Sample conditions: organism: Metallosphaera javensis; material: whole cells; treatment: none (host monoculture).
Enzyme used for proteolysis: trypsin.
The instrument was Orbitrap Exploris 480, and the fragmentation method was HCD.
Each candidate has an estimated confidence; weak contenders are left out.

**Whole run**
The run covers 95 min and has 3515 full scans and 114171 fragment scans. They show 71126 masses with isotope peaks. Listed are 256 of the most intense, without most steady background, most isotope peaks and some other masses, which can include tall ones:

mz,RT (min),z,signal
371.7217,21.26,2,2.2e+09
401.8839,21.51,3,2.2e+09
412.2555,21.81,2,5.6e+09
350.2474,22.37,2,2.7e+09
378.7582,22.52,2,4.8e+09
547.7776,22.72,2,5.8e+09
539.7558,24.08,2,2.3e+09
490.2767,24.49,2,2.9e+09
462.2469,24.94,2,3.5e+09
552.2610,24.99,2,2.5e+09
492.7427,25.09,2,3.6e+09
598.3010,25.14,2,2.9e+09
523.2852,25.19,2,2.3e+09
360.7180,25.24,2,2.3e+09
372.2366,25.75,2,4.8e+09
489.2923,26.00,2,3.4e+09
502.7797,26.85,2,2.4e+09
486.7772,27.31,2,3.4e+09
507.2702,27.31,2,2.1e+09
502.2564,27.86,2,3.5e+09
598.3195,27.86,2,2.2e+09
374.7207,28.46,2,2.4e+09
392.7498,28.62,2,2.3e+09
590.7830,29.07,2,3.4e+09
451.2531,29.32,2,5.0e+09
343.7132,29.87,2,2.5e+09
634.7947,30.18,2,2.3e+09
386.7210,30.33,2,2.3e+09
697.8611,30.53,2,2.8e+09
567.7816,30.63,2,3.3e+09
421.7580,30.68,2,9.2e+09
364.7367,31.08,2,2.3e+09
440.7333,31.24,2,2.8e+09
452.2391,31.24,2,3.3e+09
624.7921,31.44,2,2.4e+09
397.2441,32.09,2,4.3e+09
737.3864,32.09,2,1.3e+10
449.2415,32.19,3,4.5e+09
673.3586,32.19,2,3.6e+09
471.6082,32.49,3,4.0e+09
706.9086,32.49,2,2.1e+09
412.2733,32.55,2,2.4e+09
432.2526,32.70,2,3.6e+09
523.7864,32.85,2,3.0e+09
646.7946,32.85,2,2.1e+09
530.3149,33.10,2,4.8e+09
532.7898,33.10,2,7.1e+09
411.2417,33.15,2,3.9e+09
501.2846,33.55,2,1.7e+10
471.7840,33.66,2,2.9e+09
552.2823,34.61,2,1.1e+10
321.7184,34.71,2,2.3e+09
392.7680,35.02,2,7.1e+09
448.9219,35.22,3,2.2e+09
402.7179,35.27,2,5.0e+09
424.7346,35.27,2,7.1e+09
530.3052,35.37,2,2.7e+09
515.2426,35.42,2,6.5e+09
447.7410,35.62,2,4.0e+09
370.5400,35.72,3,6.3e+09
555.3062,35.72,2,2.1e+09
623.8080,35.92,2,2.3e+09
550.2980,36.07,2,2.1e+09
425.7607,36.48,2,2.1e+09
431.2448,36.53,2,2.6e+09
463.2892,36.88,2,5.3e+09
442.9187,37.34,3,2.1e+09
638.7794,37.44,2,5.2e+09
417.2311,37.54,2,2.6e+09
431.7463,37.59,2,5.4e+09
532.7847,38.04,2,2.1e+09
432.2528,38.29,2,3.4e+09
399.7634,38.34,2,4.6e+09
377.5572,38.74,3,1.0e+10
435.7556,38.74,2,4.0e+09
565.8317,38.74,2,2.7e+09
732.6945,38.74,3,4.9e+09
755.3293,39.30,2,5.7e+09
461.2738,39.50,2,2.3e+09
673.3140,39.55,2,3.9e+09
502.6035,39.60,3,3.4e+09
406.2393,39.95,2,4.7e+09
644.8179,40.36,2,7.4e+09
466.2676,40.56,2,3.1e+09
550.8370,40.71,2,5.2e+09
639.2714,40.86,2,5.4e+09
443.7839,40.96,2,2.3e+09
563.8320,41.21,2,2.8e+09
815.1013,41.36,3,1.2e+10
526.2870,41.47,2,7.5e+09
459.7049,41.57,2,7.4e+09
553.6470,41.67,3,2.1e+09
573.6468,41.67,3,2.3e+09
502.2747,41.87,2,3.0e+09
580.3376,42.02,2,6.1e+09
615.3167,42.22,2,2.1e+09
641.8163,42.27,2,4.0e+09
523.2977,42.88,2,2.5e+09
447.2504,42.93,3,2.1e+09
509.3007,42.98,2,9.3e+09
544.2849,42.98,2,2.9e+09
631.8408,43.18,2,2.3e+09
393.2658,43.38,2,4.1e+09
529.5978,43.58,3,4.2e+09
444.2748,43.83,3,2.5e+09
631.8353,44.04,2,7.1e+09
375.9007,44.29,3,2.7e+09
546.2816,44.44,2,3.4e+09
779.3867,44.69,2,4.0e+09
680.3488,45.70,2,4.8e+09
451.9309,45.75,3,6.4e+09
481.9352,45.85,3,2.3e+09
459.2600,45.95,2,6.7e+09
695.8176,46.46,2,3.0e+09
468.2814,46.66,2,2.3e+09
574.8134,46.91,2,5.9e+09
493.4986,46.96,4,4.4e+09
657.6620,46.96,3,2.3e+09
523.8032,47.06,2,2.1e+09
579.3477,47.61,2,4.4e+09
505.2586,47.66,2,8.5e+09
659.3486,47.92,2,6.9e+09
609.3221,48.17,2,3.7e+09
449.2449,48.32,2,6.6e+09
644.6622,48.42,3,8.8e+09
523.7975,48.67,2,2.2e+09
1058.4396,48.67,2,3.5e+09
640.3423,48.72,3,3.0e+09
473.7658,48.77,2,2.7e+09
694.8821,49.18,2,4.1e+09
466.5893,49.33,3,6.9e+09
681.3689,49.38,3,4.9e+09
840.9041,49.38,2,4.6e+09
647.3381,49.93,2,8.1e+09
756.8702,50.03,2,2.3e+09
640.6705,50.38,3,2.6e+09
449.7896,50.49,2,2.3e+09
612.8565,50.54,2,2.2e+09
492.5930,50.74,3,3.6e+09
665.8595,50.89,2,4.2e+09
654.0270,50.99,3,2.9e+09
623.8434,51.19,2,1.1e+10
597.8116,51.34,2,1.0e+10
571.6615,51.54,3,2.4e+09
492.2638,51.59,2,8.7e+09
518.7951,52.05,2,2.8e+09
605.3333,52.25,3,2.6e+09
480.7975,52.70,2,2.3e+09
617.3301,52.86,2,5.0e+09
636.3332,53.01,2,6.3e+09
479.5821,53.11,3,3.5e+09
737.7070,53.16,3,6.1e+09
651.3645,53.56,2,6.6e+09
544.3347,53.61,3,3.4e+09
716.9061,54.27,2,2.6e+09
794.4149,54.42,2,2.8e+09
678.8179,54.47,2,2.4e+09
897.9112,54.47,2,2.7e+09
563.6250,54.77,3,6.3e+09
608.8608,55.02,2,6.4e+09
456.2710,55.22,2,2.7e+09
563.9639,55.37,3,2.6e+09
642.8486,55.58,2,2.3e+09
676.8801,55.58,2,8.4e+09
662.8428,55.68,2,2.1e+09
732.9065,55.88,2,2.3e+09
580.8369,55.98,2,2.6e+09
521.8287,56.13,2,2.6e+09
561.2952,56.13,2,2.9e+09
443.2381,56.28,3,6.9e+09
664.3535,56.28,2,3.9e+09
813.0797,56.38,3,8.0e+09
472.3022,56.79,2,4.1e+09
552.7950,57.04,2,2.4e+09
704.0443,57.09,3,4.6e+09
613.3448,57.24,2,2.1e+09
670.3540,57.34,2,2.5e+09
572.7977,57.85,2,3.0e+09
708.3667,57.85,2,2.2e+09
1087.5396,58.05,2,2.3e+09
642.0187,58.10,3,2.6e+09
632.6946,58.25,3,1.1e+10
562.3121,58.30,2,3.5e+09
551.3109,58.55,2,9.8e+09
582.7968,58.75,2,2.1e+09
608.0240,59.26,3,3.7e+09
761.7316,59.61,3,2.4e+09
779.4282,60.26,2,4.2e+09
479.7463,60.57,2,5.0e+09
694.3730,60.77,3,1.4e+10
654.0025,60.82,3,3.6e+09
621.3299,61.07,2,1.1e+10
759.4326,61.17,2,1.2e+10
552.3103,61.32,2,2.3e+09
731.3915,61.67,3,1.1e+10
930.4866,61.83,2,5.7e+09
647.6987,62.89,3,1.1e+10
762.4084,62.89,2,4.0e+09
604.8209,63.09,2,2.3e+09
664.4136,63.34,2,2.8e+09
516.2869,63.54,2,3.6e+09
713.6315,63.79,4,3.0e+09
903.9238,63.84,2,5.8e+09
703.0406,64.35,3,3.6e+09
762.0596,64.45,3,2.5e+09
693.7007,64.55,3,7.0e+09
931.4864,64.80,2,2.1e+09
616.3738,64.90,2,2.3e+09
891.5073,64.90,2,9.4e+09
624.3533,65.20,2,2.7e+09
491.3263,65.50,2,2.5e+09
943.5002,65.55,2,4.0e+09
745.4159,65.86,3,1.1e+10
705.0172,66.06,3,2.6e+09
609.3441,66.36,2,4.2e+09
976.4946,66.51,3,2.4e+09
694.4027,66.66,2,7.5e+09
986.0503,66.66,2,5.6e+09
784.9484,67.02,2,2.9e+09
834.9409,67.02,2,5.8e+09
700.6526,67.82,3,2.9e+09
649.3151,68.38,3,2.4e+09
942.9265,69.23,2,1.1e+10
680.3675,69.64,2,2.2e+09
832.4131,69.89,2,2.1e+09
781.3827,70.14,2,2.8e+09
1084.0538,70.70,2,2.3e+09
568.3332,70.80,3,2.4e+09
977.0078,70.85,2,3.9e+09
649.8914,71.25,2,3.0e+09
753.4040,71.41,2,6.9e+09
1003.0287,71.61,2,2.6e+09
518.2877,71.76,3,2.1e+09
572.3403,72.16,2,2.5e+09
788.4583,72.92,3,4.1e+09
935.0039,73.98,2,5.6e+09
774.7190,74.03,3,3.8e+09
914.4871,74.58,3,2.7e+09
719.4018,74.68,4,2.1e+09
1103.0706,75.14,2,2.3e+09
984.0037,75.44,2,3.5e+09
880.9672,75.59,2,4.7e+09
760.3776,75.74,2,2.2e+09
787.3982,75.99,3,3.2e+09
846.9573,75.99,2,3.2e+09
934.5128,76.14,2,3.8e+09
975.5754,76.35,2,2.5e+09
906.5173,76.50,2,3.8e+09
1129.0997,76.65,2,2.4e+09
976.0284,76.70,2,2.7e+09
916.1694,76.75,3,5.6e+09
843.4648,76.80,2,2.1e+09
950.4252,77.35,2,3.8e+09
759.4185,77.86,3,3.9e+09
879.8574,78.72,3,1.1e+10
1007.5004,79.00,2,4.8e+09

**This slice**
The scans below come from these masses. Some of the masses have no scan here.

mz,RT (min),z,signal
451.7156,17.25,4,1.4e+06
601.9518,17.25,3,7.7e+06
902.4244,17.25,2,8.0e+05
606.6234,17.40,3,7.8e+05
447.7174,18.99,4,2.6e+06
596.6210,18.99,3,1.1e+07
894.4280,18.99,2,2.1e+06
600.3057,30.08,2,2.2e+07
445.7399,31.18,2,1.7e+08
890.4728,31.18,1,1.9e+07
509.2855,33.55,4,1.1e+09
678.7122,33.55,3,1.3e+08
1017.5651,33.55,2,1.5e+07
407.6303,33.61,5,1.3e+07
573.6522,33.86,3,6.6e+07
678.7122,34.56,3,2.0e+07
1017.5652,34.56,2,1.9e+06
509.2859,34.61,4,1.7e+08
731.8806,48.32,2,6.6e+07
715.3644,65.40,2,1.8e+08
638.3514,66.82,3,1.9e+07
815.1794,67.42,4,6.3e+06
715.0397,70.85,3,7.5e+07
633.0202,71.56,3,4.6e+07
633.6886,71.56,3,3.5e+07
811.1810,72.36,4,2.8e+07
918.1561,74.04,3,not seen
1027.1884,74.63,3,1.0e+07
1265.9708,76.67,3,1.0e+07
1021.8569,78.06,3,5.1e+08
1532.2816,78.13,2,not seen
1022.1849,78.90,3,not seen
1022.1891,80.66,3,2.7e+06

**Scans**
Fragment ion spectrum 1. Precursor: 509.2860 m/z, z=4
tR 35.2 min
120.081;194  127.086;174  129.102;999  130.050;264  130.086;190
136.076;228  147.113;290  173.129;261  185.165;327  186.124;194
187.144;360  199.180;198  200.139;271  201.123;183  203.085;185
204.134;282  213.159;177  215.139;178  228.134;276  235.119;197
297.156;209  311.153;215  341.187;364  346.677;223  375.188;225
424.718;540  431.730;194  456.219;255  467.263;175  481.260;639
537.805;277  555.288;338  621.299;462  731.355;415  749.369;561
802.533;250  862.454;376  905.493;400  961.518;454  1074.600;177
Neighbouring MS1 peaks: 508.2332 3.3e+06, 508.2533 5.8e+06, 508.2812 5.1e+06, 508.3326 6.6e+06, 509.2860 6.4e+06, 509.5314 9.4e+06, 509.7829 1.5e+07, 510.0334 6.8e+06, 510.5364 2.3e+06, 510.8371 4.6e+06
ID: (ac)-SQKPHLNLIVIGHVDHGK (prob. 98%)
Matched peaks: 129.10 y1-18, 130.05 b1, 130.09 y1-17, 147.11 y1, 185.17 int(IV-28), 186.12 y2-18, 200.14 int(LN-28), 204.13 y2, 213.16 int(IV), 228.13 int(LN), 235.12 int(PH), 346.68 y6^2, 375.19 y7^2, 431.73 y8^2, 456.22 y4, 481.26 y9^2, 537.81 y10^2, 555.29 y5, 731.36 y7-18, 749.37 y7, 862.45 y8, 961.52 y9, 1074.60 y10

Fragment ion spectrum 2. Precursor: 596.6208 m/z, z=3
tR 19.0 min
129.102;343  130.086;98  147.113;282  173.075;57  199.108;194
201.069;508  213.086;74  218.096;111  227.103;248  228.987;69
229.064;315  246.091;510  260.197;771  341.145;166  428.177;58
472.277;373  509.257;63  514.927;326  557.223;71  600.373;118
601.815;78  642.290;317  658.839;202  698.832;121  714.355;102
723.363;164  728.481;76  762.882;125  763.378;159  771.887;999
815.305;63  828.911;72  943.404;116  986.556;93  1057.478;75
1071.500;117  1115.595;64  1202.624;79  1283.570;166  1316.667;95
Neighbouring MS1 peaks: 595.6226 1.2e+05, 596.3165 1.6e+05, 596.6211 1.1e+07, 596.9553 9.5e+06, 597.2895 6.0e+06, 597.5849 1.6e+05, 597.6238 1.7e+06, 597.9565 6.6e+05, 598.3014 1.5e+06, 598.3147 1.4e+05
ID: MNPENSEEEKKPDIK (prob. 99%)
Matched peaks: 129.10 y1-18, 130.09 y1-17, 147.11 y1, 199.11 int(PE-28), 213.09 int(PD), 218.10 a2, 227.10 int(PE), 229.06 b2-17, 246.09 b2, 260.20 y2, 341.15 int(NPE), 428.18 int(PENS), 472.28 y4, 514.93 y13^3, 557.22 int(PENSE), 600.37 y5, 601.82 y10^2, 658.84 y11^2, 714.36 y12-18^2, 723.36 y12^2, 762.88 y13-18^2, 763.38 y13-17^2, 771.89 y13^2, 828.91 y14^2, 986.56 y8, 1115.60 y9, 1202.62 y10, 1316.67 y11

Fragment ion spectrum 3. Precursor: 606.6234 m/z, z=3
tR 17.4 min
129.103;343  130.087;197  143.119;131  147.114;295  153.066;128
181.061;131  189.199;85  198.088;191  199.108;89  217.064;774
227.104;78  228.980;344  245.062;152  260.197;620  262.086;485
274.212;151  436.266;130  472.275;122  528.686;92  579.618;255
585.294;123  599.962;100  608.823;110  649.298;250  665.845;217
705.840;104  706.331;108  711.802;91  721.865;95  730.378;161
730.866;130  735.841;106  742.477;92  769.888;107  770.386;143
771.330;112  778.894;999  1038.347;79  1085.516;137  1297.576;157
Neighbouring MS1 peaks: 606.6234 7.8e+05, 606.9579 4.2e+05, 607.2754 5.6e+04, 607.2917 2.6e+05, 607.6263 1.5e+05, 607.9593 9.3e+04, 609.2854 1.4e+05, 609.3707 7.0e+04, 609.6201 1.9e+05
ID: M(ox)NPENSEEEK(me)KPDIK (prob. 45%); M(ox)NPENSEEEKK(me)PDIK (prob. 45%)
Matched peaks (top candidate): 129.10 y1-18, 130.09 y1-17, 147.11 y1, 198.09 b2-64, 199.11 int(PE-28), 227.10 int(PE), 245.06 b2-17, 260.20 y2, 262.09 b2, 436.27 y7^2, 472.28 y4, 585.29 parent-64^3, 608.82 y10^2, 665.85 y11^2, 730.38 y12^2, 742.48 y6, 769.89 y13-18^2, 770.39 y13-17^2, 771.33 b13-17^2, 778.89 y13^2

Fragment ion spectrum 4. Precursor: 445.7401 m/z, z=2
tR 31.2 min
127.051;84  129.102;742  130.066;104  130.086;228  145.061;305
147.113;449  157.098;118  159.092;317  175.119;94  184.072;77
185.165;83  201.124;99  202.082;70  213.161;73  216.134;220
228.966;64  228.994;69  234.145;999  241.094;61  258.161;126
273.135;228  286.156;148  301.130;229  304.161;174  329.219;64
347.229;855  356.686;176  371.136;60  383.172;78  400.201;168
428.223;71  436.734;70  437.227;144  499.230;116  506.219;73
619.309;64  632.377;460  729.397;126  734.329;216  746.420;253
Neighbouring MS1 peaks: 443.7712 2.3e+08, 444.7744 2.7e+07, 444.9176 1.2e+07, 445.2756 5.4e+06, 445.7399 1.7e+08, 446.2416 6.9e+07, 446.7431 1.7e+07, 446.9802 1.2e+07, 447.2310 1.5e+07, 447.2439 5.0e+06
ID: GSNWVLSK (prob. 85%)
Matched peaks: 127.05 b2-18, 129.10 y1-18, 130.09 y1-17, 145.06 b2, 147.11 y1, 159.09 imm W, 184.07 int(SN-18), 185.17 int(VL-28), 201.12 int(LS), 202.08 int(SN), 213.16 int(VL), 216.13 y2-18, 234.15 y2, 241.09 b3-18, 258.16 int(WV-28), 273.14 int(NW-28), 286.16 int(WV), 301.13 int(NW), 329.22 y3-18, 347.23 y3, 400.20 int(NWV), 436.73 parent-18^2, 437.23 parent-17^2, 632.38 y5, 729.40 y6-17, 746.42 y6

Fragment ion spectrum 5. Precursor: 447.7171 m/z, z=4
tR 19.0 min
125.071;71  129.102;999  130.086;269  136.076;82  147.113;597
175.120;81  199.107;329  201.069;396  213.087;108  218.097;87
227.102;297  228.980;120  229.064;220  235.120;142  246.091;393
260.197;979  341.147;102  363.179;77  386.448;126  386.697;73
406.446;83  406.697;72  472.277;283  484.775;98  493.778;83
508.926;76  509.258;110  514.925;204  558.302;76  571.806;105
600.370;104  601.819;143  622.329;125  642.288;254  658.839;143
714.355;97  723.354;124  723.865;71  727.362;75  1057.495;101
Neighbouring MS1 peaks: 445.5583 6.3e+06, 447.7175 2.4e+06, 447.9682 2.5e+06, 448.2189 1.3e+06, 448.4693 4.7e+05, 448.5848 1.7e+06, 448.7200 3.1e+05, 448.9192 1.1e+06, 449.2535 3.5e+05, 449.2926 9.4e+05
The same neutral mass as scan 2, at another charge and at about the same time. Recurring here: that scan's y1, y2, y4, y5, y10^2, y11^2, y12^2 and y13^3.
ID: MNPENSEEEKKPDIK (prob. 99%)
Matched peaks: 129.10 y1-18, 130.09 y1-17, 147.11 y1, 199.11 int(PE-28), 213.09 int(PD), 218.10 a2, 227.10 int(PE), 229.06 b2-17, 246.09 b2, 260.20 y2, 341.15 int(NPE), 386.45 y13^4, 386.70 y13^4+i, 472.28 y4, 484.78 y8-18^2, 493.78 y8^2, 514.93 y13^3, 558.30 y9^2, 600.37 y5, 601.82 y10^2, 658.84 y11^2, 714.36 y12-18^2, 723.35 y12^2

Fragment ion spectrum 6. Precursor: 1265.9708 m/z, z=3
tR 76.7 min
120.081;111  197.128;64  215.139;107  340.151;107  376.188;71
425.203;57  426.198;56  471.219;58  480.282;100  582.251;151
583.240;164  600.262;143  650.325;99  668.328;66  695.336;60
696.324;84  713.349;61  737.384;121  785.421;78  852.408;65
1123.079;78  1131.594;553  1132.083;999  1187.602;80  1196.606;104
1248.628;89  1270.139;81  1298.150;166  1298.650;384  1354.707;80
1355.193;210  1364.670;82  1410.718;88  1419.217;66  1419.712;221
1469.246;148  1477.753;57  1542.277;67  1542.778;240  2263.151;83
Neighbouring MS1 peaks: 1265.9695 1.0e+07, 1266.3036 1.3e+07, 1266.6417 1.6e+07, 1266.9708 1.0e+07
ID: EIDANGIFVEIGFEPPTEFAK(me)INGLEVDEQGYIK (prob. 25%); EIDANGIFVEIGFEPPTE(me)FAKINGLEVDEQGYIK (prob. 10%)
Matched peaks (top candidate): 120.08 imm F, 215.14 a2, 340.15 b3-18, 376.19 int(FVE), 425.20 int(EPPT), 480.28 y4, 582.25 b6-18, 583.24 b6-17, 600.26 b6, 695.34 b7-18, 696.32 b7-17, 713.35 b7, 737.38 y6, 852.41 y7, 1123.08 y20-17^2, 1131.59 y20^2, 1187.60 y21-17^2, 1298.15 y23^2, 1298.65 y23^2+i, 1354.71 y24^2, 1364.67 y12, 1410.72 y25-17^2, 1419.22 y25^2, 1477.75 y13, 1542.28 y27^2, 1542.78 y27^2+i

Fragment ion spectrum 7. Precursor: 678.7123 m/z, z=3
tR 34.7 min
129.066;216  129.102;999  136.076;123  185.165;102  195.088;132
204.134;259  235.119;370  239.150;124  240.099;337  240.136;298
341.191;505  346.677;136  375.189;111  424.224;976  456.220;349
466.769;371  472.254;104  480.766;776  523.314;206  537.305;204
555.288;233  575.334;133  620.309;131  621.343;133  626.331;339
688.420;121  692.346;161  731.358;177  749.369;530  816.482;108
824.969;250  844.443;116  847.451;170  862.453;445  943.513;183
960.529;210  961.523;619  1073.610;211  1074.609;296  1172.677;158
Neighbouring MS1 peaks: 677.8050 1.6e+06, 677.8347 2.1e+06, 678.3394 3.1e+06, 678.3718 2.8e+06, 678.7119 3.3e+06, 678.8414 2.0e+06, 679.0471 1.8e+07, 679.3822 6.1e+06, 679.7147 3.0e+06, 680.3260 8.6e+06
Same neutral mass as scan 1, in a different charge state. The peaks in common include that scan's y4, y5, y6^2, y7, y7^2, y8, y9 and y10.
ID: (ac)-SQKPHLNLIVIGHVDHGK (prob. 99%)
Matched peaks: 129.10 y1-18, 195.09 int(GH), 204.13 y2, 235.12 int(PH), 240.10 b2-18, 341.19 y3, 346.68 y6^2, 375.19 y7^2, 424.22 b7^2, 456.22 y4, 472.25 b8-17^2, 480.77 b8^2, 537.31 b9^2, 555.29 y5, 575.33 int(PHLNL), 620.31 b5, 692.35 y6, 731.36 y7-18, 749.37 y7, 824.97 y15^2, 844.44 y8-18, 862.45 y8, 960.53 b8, 961.52 y9, 1073.61 b9, 1074.61 y10, 1172.68 b10

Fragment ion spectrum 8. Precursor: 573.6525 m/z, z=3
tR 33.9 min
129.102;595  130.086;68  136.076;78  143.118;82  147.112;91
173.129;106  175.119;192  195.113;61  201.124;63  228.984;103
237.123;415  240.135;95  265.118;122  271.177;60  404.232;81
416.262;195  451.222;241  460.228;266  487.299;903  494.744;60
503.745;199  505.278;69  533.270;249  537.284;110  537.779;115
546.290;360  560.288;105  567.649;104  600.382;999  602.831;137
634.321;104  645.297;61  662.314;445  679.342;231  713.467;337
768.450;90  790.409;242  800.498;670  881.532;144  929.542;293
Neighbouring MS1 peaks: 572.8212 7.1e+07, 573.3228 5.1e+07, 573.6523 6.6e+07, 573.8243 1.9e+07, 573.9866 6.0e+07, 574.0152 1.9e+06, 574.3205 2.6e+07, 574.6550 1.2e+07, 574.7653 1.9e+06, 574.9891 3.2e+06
ID: KFNE(me)EKESLLAQIR (prob. 40%); K(me)FNEEKESLLAQIR (prob. 30%)
Matched peaks (top candidate): 173.13 int(SL-28), 175.12 y1, 201.12 int(SL), 271.18 y2-17, 416.26 y3, 451.22 b7-18^2, 460.23 b7^2, 487.30 y4, 494.74 b8-18^2, 503.75 b8^2, 505.28 a4, 533.27 b4, 560.29 b9^2, 567.65 parent-18^3, 600.38 y5, 634.32 a5, 662.31 b5, 713.47 y6, 790.41 b6, 800.50 y7, 929.54 y8

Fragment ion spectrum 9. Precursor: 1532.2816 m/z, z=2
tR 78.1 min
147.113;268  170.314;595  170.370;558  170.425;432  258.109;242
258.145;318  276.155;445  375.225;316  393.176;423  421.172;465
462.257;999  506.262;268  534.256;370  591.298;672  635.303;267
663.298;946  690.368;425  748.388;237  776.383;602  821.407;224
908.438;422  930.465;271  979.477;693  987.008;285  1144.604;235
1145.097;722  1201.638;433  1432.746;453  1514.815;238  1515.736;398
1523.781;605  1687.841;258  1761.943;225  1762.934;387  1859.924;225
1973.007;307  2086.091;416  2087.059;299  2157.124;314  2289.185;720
ID: AEGYIEIPSNLDRVETALIASMVESVEK (prob. 99%)
Matched peaks: 147.11 y1, 258.11 b3, 258.15 y2-18, 276.16 y2, 375.23 y3, 393.18 a4, 421.17 b4, 462.26 y4, 506.26 a5, 534.26 b5, 591.30 y5, 635.30 a6, 663.30 b6, 690.37 y6, 748.39 a7, 776.38 b7, 821.41 y7, 908.44 y8, 979.48 y9, 987.01 y18-17^2, 1144.60 y21^2, 1523.78 parent-17^2, 1761.94 y16, 1762.93 y16+i, 2086.09 y19-18, 2087.06 y19-17

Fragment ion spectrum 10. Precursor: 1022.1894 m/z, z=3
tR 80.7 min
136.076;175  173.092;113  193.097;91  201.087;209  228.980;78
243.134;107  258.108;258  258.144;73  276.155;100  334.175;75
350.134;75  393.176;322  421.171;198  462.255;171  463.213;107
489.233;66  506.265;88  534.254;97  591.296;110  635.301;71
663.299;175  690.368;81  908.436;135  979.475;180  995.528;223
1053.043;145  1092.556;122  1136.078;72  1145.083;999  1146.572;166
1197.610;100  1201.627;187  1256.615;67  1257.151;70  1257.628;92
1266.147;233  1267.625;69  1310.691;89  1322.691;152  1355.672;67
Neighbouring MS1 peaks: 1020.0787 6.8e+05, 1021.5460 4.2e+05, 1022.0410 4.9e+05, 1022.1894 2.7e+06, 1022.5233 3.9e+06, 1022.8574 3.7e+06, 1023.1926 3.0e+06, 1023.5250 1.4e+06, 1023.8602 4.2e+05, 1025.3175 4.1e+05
Relative to scan 9, this peptide measures about 1.00 Da heavier. The peaks in common include scan 9's b5, b6, y2, y4, y5, y6, y8 and y9. Moved by the same mass, divided by the ion's charge: that scan's y21^2 to 1145.08.
ID: AEGYIEIPSN(deam)LDRVETALIASMVESVEK (prob. 98%)
Matched peaks: 136.08 imm Y, 173.09 a2, 201.09 b2, 243.13 int(IE), 258.11 b3, 258.14 y2-18, 276.16 y2, 334.18 int(GYI), 350.13 int(EGY), 393.18 a4, 421.17 b4, 462.26 y4, 534.25 b5, 591.30 y5, 635.30 a6, 663.30 b6, 690.37 y6, 908.44 y8, 979.48 y9, 995.53 y18^2, 1053.04 y19^2, 1092.56 y10, 1136.08 y21-18^2, 1145.08 y21^2, 1201.63 y22^2, 1257.15 y23-18^2, 1257.63 y23-17^2, 1266.15 y23^2, 1322.69 y24^2

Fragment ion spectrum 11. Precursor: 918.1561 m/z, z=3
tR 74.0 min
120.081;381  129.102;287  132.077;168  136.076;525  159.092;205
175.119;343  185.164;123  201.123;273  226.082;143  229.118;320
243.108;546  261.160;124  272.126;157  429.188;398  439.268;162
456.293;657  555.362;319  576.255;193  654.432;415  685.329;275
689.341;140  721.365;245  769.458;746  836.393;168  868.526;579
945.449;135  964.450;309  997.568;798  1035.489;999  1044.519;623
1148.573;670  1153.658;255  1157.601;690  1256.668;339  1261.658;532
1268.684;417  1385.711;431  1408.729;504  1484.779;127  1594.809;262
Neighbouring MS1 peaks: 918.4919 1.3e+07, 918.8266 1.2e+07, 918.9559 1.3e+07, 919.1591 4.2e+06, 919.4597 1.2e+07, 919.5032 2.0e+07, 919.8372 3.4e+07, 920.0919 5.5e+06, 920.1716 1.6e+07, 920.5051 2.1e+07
ID: LAYAEHPYVIVEVDGVEVDVVPALR (prob. 99%)
Matched peaks: 136.08 imm Y, 175.12 y1, 201.12 int(VE-28), 229.12 int(VE), 272.13 int(VDG), 439.27 y4-17, 456.29 y4, 555.36 y5, 654.43 y6, 685.33 b6, 769.46 y7, 868.53 y8, 945.45 b8, 997.57 y9, 1044.52 b9, 1153.66 y11, 1157.60 b10, 1256.67 b11, 1268.68 y12, 1385.71 b12, 1484.78 b13
Probable second peptide in the scan: NQWFLIAQDSMSLAGR (2+, m/z 918.96): 243.11 b2, 429.19 b3, 576.26 b4, 689.34 b5, 721.37 y7, 836.39 y8, 964.45 y9, 1035.49 y10, 1148.57 y11, 1261.66 y12, 1408.73 y13, 1594.81 y14

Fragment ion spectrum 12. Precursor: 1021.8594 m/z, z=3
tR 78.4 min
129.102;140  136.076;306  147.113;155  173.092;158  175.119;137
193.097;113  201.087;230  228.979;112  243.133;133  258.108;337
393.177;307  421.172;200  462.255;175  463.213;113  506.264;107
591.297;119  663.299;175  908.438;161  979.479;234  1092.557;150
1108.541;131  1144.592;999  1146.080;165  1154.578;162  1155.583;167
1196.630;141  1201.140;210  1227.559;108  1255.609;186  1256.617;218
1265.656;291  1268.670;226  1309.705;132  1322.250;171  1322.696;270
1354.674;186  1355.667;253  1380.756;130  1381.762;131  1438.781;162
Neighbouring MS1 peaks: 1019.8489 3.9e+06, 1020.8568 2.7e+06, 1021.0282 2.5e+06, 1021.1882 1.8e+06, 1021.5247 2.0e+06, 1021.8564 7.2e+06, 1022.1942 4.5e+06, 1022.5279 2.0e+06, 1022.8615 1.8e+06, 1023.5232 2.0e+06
The same neutral mass as scan 9, at another charge and at about the same time. Shared peaks include that scan's b4, b6, y1, y4, y5, y8, y9 and y21^2.
ID: AEGYIEIPSNLDRVETALIASMVESVEK (prob. 90%)
Matched peaks: 129.10 y1-18, 136.08 imm Y, 147.11 y1, 173.09 a2, 201.09 b2, 243.13 int(IE), 258.11 b3, 393.18 a4, 421.17 b4, 462.26 y4, 591.30 y5, 663.30 b6, 908.44 y8, 979.48 y9, 1092.56 y10, 1144.59 y21^2, 1201.14 y22^2, 1265.66 y23^2

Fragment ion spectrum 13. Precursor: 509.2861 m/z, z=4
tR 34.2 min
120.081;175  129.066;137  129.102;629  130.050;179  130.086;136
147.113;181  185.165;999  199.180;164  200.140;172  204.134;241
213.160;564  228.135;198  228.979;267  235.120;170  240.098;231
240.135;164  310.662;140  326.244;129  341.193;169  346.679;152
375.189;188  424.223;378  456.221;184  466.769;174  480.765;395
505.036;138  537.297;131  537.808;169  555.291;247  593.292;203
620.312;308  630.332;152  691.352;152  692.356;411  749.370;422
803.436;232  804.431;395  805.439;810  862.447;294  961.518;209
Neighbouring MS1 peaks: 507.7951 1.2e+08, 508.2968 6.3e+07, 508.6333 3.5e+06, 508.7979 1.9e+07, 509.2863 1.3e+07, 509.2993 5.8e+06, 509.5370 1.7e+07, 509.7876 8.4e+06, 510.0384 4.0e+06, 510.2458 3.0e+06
The same neutral mass as scan 7, at another charge. The peaks in common include scan 7's y4, y5, y6, y6^2, y7, y7^2, y8 and y9.
ID: (ac)-SQKPHLNLIVIGHVDHGK (prob. 99%)
Matched peaks: 129.10 y1-18, 130.05 b1, 130.09 y1-17, 147.11 y1, 185.17 int(IV-28), 200.14 int(LN-28), 204.13 y2, 213.16 int(IV), 228.14 int(LN), 235.12 int(PH), 240.10 b2-18, 310.66 b5^2, 326.24 int(LIV), 341.19 y3, 346.68 y6^2, 375.19 y7^2, 424.22 b7^2, 456.22 y4, 480.77 b8^2, 505.04 parent-17^4, 537.81 y10^2, 555.29 y5, 620.31 b5, 692.36 y6, 749.37 y7, 862.45 y8, 961.52 y9

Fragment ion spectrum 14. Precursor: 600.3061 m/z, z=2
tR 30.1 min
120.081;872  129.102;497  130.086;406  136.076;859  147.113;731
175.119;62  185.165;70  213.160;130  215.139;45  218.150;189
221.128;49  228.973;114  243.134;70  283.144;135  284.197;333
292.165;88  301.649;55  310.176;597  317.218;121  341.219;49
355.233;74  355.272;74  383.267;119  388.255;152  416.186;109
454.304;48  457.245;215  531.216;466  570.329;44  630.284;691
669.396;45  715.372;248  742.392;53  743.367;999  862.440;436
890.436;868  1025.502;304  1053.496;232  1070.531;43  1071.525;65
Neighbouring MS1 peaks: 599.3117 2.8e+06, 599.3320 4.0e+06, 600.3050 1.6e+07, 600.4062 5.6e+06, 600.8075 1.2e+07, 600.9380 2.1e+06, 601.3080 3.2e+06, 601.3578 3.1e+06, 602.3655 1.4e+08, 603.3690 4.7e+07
ID: GRSDDVIFYK (prob. 99%)
Matched peaks: 120.08 imm F, 129.10 y1-18, 130.09 y1-17, 136.08 imm Y, 147.11 y1, 185.17 int(VI-28), 213.16 int(VI), 292.17 y2-18, 310.18 y2, 416.19 b4, 457.25 y3, 531.22 b5, 570.33 y4, 630.28 b6, 669.40 y5, 715.37 a7, 743.37 b7, 862.44 a8, 890.44 b8, 1025.50 a9, 1053.50 b9

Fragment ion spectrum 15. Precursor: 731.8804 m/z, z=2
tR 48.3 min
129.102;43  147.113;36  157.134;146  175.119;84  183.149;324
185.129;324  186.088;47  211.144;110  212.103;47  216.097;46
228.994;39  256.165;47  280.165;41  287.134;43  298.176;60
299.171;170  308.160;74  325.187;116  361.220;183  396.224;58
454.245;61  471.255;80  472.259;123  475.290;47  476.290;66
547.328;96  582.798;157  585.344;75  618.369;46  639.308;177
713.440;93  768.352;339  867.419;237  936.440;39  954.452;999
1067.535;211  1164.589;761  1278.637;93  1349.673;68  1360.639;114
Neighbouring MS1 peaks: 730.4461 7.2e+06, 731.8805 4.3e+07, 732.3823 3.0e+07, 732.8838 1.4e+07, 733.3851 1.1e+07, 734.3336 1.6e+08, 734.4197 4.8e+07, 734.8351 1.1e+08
ID: IANPISVEYDSVR (prob. 99%)
Matched peaks: 157.13 a2, 175.12 y1, 183.15 int(PI-28), 185.13 b2, 186.09 int(AN), 211.14 int(PI), 212.10 int(NP), 280.17 int(PIS-18), 298.18 int(PIS), 299.17 b3, 325.19 int(NPI), 361.22 y3, 396.22 b4, 582.80 y10^2, 639.31 y5, 768.35 y6, 867.42 y7, 936.44 y8-18, 954.45 y8, 1067.54 y9, 1164.59 y10, 1278.64 y11, 1349.67 y12

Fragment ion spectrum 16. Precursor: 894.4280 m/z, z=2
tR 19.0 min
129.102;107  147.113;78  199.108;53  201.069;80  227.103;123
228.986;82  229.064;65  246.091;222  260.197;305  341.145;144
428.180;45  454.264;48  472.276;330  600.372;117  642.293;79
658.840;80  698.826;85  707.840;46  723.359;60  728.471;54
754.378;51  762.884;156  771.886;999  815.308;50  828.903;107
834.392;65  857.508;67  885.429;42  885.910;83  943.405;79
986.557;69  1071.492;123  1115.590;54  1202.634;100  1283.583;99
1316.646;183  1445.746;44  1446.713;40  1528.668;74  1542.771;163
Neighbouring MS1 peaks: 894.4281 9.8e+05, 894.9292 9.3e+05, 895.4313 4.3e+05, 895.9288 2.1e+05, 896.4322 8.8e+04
The same neutral mass as scan 2, at another charge and at about the same time. Recurring here: that scan's y8, y9, y10, y11, y11^2, y12^2, y13^2 and y14^2.
ID: MNPENSEEEKKPDIK (prob. 99%)
Matched peaks: 129.10 y1-18, 147.11 y1, 199.11 int(PE-28), 227.10 int(PE), 229.06 b2-17, 246.09 b2, 260.20 y2, 341.15 int(NPE), 428.18 int(PENS), 454.26 y4-18, 472.28 y4, 600.37 y5, 658.84 y11^2, 723.36 y12^2, 728.47 y6, 762.88 y13-18^2, 771.89 y13^2, 828.90 y14^2, 857.51 y7, 885.43 parent-18^2, 885.91 parent-17^2, 986.56 y8, 1115.59 y9, 1202.63 y10, 1316.65 y11, 1528.67 b13, 1542.77 y13

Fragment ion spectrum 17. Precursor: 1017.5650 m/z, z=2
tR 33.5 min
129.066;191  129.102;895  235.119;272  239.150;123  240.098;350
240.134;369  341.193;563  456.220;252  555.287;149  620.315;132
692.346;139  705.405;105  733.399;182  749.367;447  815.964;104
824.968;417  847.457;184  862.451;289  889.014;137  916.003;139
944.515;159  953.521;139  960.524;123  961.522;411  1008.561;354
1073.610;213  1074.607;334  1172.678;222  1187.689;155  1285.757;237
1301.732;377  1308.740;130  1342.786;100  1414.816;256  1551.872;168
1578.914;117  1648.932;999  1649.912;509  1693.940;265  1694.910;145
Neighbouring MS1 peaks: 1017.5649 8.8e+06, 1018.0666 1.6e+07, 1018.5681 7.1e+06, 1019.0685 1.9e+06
The same neutral mass as scan 13, at another charge. The peaks in common include that scan's b5, y3, y4, y5, y6, y7, y8 and y9.
ID: (ac)-SQKPHLNLIVIGHVDHGK (prob. 99%)
Matched peaks: 129.10 y1-18, 235.12 int(PH), 240.10 b2-18, 341.19 y3, 456.22 y4, 555.29 y5, 620.32 b5, 692.35 y6, 705.41 a6, 733.40 b6, 749.37 y7, 815.96 y15-18^2, 824.97 y15^2, 862.45 y8, 889.01 y16^2, 916.00 b16^2, 944.52 b17^2, 960.52 b8, 961.52 y9, 1008.56 parent-18^2, 1073.61 b9, 1074.61 y10, 1172.68 b10, 1187.69 y11, 1285.76 b11, 1301.73 y12, 1342.79 b12, 1414.82 y13, 1551.87 y14, 1578.91 b14, 1648.93 y15, 1693.94 b15

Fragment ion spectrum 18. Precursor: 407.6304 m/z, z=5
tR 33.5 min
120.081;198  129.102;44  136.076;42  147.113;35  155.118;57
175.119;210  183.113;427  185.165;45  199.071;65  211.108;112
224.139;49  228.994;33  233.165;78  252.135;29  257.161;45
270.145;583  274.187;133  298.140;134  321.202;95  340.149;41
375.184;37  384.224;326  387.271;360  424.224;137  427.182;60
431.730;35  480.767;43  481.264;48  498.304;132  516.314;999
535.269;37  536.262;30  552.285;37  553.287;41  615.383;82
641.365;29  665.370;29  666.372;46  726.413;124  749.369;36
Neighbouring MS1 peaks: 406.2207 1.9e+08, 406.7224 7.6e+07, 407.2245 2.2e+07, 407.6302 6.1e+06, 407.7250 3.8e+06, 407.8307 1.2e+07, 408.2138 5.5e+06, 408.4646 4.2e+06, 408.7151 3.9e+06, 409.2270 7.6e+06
The same neutral mass as scan 13, in a different charge state. Recurring here: scan 13's b7^2, b8^2, y1, y7 and y7^2.
ID: (ac)-SQKPHLNLIVIGHVDHGK (prob. 85%)
Matched peaks: 129.10 y1-18, 147.11 y1, 375.18 y7^2, 424.22 b7^2, 431.73 y8^2, 480.77 b8^2, 481.26 y9^2, 749.37 y7

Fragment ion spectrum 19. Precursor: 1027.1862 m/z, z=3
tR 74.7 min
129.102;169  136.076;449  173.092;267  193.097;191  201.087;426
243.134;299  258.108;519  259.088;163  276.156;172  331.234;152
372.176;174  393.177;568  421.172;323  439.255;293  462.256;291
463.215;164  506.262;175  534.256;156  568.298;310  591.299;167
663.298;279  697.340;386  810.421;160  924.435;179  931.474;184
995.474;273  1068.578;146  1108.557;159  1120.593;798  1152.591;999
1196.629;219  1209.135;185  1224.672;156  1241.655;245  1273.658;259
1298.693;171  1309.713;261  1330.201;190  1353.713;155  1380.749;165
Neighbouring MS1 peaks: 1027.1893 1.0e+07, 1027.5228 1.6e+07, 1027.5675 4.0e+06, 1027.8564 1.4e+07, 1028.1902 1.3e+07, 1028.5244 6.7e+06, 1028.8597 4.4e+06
Against scan 12, this peptide measures about 15.98 Da heavier. The peaks in common include that scan's b2, b3, b4, b6, y4 and y5. Moved by the same mass, divided by the ion's charge: scan 12's y8 to 924.44, y9 to 995.47, y10 to 1108.56, y21^2 to 1152.59, y22^2 to 1209.14.
ID: AEGYIEIPSNLDRVETALIASM(ox)VESVEK (prob. 90%)
Matched peaks: 129.10 y1-18, 136.08 imm Y, 173.09 a2, 201.09 b2, 243.13 int(IE), 258.11 b3, 276.16 y2, 393.18 a4, 421.17 b4, 462.26 y4, 506.26 a5, 534.26 b5, 591.30 y5, 663.30 b6, 924.44 y8, 931.47 y9-64, 995.47 y9, 1108.56 y10, 1120.59 y21-64^2, 1152.59 y21^2, 1209.14 y22^2, 1241.66 y23-64^2, 1273.66 y23^2, 1330.20 y24^2

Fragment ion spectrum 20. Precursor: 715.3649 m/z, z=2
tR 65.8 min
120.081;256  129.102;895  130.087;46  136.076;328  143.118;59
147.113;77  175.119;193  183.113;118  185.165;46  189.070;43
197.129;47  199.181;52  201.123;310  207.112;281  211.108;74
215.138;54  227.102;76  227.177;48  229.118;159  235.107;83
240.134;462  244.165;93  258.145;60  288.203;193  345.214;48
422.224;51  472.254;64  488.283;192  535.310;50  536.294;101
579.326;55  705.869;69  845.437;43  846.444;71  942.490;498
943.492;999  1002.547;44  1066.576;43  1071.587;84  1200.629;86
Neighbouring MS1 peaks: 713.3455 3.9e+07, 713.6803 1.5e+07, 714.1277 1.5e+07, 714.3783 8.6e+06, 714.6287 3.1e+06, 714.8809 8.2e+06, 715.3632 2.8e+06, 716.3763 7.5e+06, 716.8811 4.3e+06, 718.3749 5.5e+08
ID: no reliable match

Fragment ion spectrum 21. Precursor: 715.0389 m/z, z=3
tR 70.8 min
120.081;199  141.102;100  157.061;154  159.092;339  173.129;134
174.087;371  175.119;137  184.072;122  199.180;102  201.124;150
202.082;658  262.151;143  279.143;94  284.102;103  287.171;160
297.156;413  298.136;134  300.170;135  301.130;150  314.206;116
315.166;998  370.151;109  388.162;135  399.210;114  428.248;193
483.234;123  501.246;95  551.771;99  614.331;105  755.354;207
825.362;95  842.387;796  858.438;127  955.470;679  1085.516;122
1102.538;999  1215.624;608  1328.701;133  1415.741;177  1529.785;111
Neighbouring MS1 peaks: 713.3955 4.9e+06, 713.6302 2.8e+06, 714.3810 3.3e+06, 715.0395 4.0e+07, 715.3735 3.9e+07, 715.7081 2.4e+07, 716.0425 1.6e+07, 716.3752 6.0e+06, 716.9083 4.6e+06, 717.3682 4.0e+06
ID: none found

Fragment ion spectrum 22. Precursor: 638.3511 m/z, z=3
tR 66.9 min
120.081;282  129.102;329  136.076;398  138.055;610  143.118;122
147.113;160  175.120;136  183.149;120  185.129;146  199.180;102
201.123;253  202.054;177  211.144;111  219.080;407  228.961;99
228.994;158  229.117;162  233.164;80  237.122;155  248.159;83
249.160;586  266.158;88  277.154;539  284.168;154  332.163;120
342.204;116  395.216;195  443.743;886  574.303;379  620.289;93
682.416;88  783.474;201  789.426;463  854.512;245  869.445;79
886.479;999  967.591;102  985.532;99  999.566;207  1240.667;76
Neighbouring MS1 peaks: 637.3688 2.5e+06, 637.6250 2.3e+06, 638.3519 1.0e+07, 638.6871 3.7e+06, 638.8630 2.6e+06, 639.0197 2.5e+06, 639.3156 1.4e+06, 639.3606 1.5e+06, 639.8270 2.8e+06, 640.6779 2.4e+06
ID: AM(ox)ILDLDGTLATTALLHK (prob. 99%)
Matched peaks: 129.10 y1-18, 147.11 y1, 219.08 b2, 266.16 y2-18, 284.17 y2, 332.16 b3, 682.42 y6, 783.47 y7, 854.51 y8, 967.59 y9, 1240.67 y12

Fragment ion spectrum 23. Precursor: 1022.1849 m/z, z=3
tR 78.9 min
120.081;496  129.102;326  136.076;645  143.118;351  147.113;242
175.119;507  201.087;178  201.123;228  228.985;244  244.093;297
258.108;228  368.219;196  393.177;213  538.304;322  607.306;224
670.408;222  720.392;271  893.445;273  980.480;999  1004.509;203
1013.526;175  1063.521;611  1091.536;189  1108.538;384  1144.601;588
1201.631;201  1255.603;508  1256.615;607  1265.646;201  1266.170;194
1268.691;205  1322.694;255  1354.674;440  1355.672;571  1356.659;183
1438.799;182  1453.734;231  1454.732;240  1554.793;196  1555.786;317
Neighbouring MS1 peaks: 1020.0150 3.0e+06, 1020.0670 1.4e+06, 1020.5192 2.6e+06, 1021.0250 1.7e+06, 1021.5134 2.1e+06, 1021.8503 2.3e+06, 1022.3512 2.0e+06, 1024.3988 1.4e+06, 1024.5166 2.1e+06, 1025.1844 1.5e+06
ID: unassigned

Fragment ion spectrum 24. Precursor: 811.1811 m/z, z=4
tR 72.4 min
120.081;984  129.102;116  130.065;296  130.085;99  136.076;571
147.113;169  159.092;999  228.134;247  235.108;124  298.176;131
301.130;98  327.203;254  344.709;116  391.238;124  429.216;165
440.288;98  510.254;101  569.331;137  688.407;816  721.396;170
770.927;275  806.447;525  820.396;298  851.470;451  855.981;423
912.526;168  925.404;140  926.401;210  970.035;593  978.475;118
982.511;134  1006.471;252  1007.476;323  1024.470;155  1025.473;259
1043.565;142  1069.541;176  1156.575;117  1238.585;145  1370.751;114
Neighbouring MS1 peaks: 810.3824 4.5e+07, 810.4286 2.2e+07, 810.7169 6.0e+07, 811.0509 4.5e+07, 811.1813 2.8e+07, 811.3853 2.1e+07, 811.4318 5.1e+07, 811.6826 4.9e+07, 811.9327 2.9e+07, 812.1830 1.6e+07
ID: GGLVIEPKPGLHENVAVLDFSSMYPSIMIK (prob. 99%)
Matched peaks: 120.08 imm F, 129.10 y1-18, 130.09 y1-17, 136.08 imm Y, 147.11 y1, 228.13 b3, 235.11 int(FS), 298.18 int(PSI), 327.20 b4, 344.71 y6^2, 391.24 y3, 429.22 int(PSIM), 440.29 b5, 569.33 b6, 688.41 y6, 721.40 b14^2, 770.93 b15^2, 806.45 b16^2, 851.47 y7, 855.98 b17^2, 912.53 b18^2, 970.04 b19^2, 982.51 y8, 1043.57 b20^2, 1069.54 y9, 1156.58 y10
Probable second peptide in the scan: RADYVTNWWNVVNWDYAEK (3+, m/z 810.38): 510.25 y4, 820.40 b7, 925.40 y7, 1006.47 b8, 1024.47 y8

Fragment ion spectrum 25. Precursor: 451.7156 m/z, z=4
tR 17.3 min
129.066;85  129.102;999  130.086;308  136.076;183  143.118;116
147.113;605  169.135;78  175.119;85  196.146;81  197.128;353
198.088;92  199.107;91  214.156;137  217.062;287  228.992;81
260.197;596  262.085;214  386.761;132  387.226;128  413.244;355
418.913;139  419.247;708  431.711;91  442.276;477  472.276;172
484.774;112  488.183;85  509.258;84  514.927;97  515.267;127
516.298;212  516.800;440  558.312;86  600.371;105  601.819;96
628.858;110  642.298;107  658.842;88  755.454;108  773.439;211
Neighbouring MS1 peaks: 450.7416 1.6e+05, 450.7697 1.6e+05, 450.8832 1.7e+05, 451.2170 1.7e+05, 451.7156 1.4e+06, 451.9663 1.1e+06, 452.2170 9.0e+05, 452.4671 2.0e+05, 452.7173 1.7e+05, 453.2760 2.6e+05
Against scan 16, this peptide measures about 15.99 Da heavier. Shared peaks include scan 16's y1, y2, y4, y5 and y11^2. Shifted by that mass: that scan's b2 to 262.09.
ID: M(ox)NPENSEEEKKPDIK (prob. 99%)
Matched peaks: 129.10 y1-18, 130.09 y1-17, 147.11 y1, 198.09 b2-64, 260.20 y2, 262.09 b2, 472.28 y4, 484.77 y8-18^2, 488.18 b4, 514.93 y13^3, 600.37 y5, 601.82 y10^2, 658.84 y11^2

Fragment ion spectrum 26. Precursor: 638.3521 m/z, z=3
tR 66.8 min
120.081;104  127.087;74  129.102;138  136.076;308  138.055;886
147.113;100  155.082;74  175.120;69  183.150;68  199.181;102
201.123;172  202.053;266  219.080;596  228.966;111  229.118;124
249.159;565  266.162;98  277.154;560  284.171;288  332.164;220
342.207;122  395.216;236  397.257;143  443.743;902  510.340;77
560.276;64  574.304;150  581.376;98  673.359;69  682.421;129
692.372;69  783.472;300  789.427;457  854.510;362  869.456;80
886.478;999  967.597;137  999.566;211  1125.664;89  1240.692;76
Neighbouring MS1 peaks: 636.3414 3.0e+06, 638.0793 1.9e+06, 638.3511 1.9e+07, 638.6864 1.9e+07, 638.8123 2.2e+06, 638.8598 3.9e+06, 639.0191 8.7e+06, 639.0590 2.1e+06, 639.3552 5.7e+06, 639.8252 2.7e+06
Same precursor as scan 22 and at about the same time. The peaks in common include scan 22's b3, y1, y2, y6, y7, y8, y9 and y12.
ID: AM(ox)ILDLDGTLATTALLHK (prob. 99%)
Matched peaks: 129.10 y1-18, 147.11 y1, 155.08 b2-64, 219.08 b2, 266.16 y2-18, 284.17 y2, 332.16 b3, 397.26 y3, 510.34 y4, 560.28 b5, 581.38 y5, 673.36 b6, 682.42 y6, 783.47 y7, 854.51 y8, 967.60 y9, 1125.66 y11, 1240.69 y12

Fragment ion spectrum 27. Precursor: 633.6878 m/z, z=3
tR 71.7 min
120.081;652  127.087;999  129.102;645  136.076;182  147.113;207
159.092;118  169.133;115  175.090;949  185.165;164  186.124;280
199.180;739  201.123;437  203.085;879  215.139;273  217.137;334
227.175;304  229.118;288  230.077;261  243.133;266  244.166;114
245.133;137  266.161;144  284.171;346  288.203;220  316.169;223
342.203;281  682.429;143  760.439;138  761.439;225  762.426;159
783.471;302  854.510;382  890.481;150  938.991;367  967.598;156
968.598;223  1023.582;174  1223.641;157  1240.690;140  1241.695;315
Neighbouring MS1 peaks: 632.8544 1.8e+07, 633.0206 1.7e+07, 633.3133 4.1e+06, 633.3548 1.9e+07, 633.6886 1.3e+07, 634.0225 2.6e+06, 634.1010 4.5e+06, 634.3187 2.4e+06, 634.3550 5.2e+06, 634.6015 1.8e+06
ID: AMILDLDGTLATTALLHK isolated at M+2 (prob. 99%)
Matched peaks: 129.10 y1-18, 147.11 y1, 175.09 a2, 203.09 b2, 266.16 y2-18, 284.17 y2, 316.17 b3, 342.20 int(ILD), 682.43 y6, 783.47 y7, 854.51 y8, 967.60 y9, 968.60 y9+i, 1240.69 y12, 1241.70 y12+i

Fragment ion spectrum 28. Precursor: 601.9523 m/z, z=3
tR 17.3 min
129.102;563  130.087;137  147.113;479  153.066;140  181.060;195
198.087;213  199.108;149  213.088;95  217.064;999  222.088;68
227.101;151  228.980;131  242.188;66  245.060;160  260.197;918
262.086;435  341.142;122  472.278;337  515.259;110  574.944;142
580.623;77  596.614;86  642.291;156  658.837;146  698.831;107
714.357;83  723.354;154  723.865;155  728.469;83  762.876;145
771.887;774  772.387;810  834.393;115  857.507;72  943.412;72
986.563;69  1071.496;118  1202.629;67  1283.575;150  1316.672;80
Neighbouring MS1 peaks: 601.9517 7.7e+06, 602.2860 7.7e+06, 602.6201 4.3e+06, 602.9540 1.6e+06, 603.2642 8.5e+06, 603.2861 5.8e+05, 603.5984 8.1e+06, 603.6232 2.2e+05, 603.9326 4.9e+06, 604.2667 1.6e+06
Same neutral mass as scan 25, in a different charge state and at about the same time. The peaks in common include that scan's b2, y1, y2, y4 and y11^2.
ID: M(ox)NPENSEEEKKPDIK (prob. 99%)
Matched peaks: 129.10 y1-18, 130.09 y1-17, 147.11 y1, 198.09 b2-64, 199.11 int(PE-28), 213.09 int(PD), 227.10 int(PE), 242.19 y2-18, 245.06 b2-17, 260.20 y2, 262.09 b2, 472.28 y4, 580.62 parent-64^3, 658.84 y11^2, 714.36 y12-18^2, 723.35 y12^2, 728.47 y6, 762.88 y13-18^2, 771.89 y13^2, 772.39 y13^2+i, 857.51 y7, 986.56 y8, 1202.63 y10, 1316.67 y11

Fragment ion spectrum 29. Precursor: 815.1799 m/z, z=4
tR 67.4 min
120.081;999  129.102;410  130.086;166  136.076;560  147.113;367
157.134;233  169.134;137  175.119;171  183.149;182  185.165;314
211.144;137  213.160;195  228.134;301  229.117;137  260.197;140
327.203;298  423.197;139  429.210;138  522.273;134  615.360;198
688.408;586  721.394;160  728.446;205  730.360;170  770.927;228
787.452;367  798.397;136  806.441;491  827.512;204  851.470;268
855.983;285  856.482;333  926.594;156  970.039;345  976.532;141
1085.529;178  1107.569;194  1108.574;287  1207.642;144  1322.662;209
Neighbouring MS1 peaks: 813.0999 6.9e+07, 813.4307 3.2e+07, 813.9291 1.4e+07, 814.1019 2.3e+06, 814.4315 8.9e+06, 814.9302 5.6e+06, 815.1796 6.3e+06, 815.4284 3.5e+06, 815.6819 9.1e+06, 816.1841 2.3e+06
Against scan 24, the neutral mass is about 16.00 Da heavier. Shared peaks include scan 24's b14^2, b15^2, b16^2, b17^2, b19^2, y1, y6 and y7. Shifted by that mass: that scan's y9 to 1085.53.
ID: GGLVIEPKPGLHENVAVLDFSSM(ox)YPSIMIK (prob. 90%)
Matched peaks: 120.08 imm F, 129.10 y1-18, 130.09 y1-17, 136.08 imm Y, 147.11 y1, 185.17 int(LV-28), 213.16 int(LV), 228.13 b3, 229.12 int(LD), 260.20 y2, 327.20 b4, 688.41 y6, 721.39 b14^2, 770.93 b15^2, 806.44 b16^2, 851.47 y7, 855.98 b17^2, 856.48 b17^2+i, 970.04 b19^2, 1085.53 y9, 1108.57 y10-64

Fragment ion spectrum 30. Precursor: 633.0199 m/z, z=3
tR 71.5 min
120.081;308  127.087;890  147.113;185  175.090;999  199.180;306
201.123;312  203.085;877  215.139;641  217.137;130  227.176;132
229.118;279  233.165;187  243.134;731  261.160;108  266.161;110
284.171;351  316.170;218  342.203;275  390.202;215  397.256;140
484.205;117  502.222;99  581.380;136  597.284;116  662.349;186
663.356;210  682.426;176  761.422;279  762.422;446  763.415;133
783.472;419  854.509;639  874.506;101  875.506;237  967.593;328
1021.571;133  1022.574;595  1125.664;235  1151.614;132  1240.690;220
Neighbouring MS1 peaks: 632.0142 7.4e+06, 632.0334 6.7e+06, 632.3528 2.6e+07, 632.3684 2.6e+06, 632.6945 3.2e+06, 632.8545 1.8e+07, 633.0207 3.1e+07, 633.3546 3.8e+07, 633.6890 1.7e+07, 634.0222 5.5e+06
Compared with scan 22, this peptide measures about 15.99 Da lighter. Shared peaks include that scan's y1, y2, y6, y7, y8, y9 and y12. Shifted by that mass: that scan's b2 to 203.09, b3 to 316.17.
ID: AMILDLDGTLATTALLHK (prob. 99%)
Matched peaks: 147.11 y1, 175.09 a2, 203.09 b2, 266.16 y2-18, 284.17 y2, 316.17 b3, 342.20 int(ILD), 397.26 y3, 581.38 y5, 682.43 y6, 783.47 y7, 854.51 y8, 967.59 y9, 1125.66 y11, 1240.69 y12

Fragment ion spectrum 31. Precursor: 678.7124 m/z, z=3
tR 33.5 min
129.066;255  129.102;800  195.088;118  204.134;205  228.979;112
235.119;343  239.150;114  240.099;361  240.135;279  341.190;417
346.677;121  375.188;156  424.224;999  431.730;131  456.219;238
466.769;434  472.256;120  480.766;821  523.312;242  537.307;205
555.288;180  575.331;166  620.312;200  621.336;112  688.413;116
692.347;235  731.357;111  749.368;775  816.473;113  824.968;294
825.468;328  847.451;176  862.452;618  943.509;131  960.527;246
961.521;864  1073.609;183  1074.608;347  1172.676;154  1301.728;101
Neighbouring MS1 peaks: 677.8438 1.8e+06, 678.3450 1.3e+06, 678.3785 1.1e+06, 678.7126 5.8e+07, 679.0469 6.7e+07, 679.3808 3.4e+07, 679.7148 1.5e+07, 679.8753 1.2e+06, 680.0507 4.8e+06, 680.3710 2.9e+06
The same neutral mass as scan 13, in a different charge state. The peaks in common include that scan's y4, y5, y6, y6^2, y7, y7^2, y8 and y9.
ID: (ac)-SQKPHLNLIVIGHVDHGK (prob. 99%)
Matched peaks: 129.10 y1-18, 195.09 int(GH), 204.13 y2, 235.12 int(PH), 240.10 b2-18, 341.19 y3, 346.68 y6^2, 375.19 y7^2, 424.22 b7^2, 431.73 y8^2, 456.22 y4, 472.26 b8-17^2, 480.77 b8^2, 537.31 b9^2, 555.29 y5, 575.33 int(PHLNL), 620.31 b5, 688.41 int(PHLNLI), 692.35 y6, 731.36 y7-18, 749.37 y7, 824.97 y15^2, 825.47 y15^2+i, 862.45 y8, 960.53 b8, 961.52 y9, 1073.61 b9, 1074.61 y10, 1172.68 b10, 1301.73 y12

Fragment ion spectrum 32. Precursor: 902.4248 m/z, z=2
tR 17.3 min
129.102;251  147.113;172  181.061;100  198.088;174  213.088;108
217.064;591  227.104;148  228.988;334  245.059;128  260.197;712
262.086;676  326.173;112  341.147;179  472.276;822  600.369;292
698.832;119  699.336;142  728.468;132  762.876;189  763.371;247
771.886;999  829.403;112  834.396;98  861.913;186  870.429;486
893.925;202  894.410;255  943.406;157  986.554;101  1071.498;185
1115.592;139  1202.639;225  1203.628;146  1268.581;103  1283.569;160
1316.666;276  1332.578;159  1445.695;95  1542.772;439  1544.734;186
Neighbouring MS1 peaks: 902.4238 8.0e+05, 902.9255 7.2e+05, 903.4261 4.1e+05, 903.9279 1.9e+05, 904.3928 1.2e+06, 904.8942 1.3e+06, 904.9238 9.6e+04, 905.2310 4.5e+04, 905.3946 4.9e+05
Same neutral mass as scan 28, at another charge and at about the same time. The peaks in common include scan 28's y1, y2, y4, y6, y8, y10, y11 and y13^2.
ID: M(ox)NPENSEEEKKPDIK (prob. 99%)
Matched peaks: 129.10 y1-18, 147.11 y1, 198.09 b2-64, 213.09 int(PD), 227.10 int(PE), 245.06 b2-17, 260.20 y2, 262.09 b2, 326.17 int(PDI), 341.15 int(NPE), 472.28 y4, 600.37 y5, 728.47 y6, 762.88 y13-18^2, 763.37 y13-17^2, 771.89 y13^2, 870.43 parent-64^2, 893.93 parent-17^2, 986.55 y8, 1115.59 y9, 1202.64 y10, 1268.58 b11-64, 1316.67 y11, 1332.58 b11, 1445.70 y12, 1542.77 y13

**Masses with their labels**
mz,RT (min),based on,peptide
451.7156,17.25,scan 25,M(ox)NPENSEEEKKPDIK
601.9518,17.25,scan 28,M(ox)NPENSEEEKKPDIK
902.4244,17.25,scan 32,M(ox)NPENSEEEKKPDIK
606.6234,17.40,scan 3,M(ox)NPENSEEEK(me)KPDIK (site uncertain)
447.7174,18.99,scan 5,MNPENSEEEKKPDIK
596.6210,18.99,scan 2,MNPENSEEEKKPDIK
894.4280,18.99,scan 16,MNPENSEEEKKPDIK
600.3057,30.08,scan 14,GRSDDVIFYK
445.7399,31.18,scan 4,GSNWVLSK
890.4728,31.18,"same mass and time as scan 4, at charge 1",GSNWVLSK
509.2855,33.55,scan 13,(ac)-SQKPHLNLIVIGHVDHGK
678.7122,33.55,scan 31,(ac)-SQKPHLNLIVIGHVDHGK
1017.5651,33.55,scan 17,(ac)-SQKPHLNLIVIGHVDHGK
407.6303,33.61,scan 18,(ac)-SQKPHLNLIVIGHVDHGK
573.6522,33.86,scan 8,KFNE(me)EKESLLAQIR (only a guess)
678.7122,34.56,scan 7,(ac)-SQKPHLNLIVIGHVDHGK
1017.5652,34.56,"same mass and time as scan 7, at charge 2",(ac)-SQKPHLNLIVIGHVDHGK
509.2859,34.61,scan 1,(ac)-SQKPHLNLIVIGHVDHGK
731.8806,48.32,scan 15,IANPISVEYDSVR
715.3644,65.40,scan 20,unknown
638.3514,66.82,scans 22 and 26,AM(ox)ILDLDGTLATTALLHK
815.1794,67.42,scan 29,GGLVIEPKPGLHENVAVLDFSSM(ox)YPSIMIK
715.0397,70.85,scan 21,unknown
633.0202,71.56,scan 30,AMILDLDGTLATTALLHK
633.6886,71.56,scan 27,AMILDLDGTLATTALLHK isolated at M+2
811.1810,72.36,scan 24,GGLVIEPKPGLHENVAVLDFSSMYPSIMIK
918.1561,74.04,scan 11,LAYAEHPYVIVEVDGVEVDVVPALR
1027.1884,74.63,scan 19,AEGYIEIPSNLDRVETALIASM(ox)VESVEK
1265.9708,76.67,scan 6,EIDANGIFVEIGFEPPTEFAK(me)INGLEVDEQGYIK (only a guess)
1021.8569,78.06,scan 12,AEGYIEIPSNLDRVETALIASMVESVEK
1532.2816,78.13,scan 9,AEGYIEIPSNLDRVETALIASMVESVEK
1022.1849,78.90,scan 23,unknown
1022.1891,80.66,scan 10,AEGYIEIPSN(deam)LDRVETALIASMVESVEK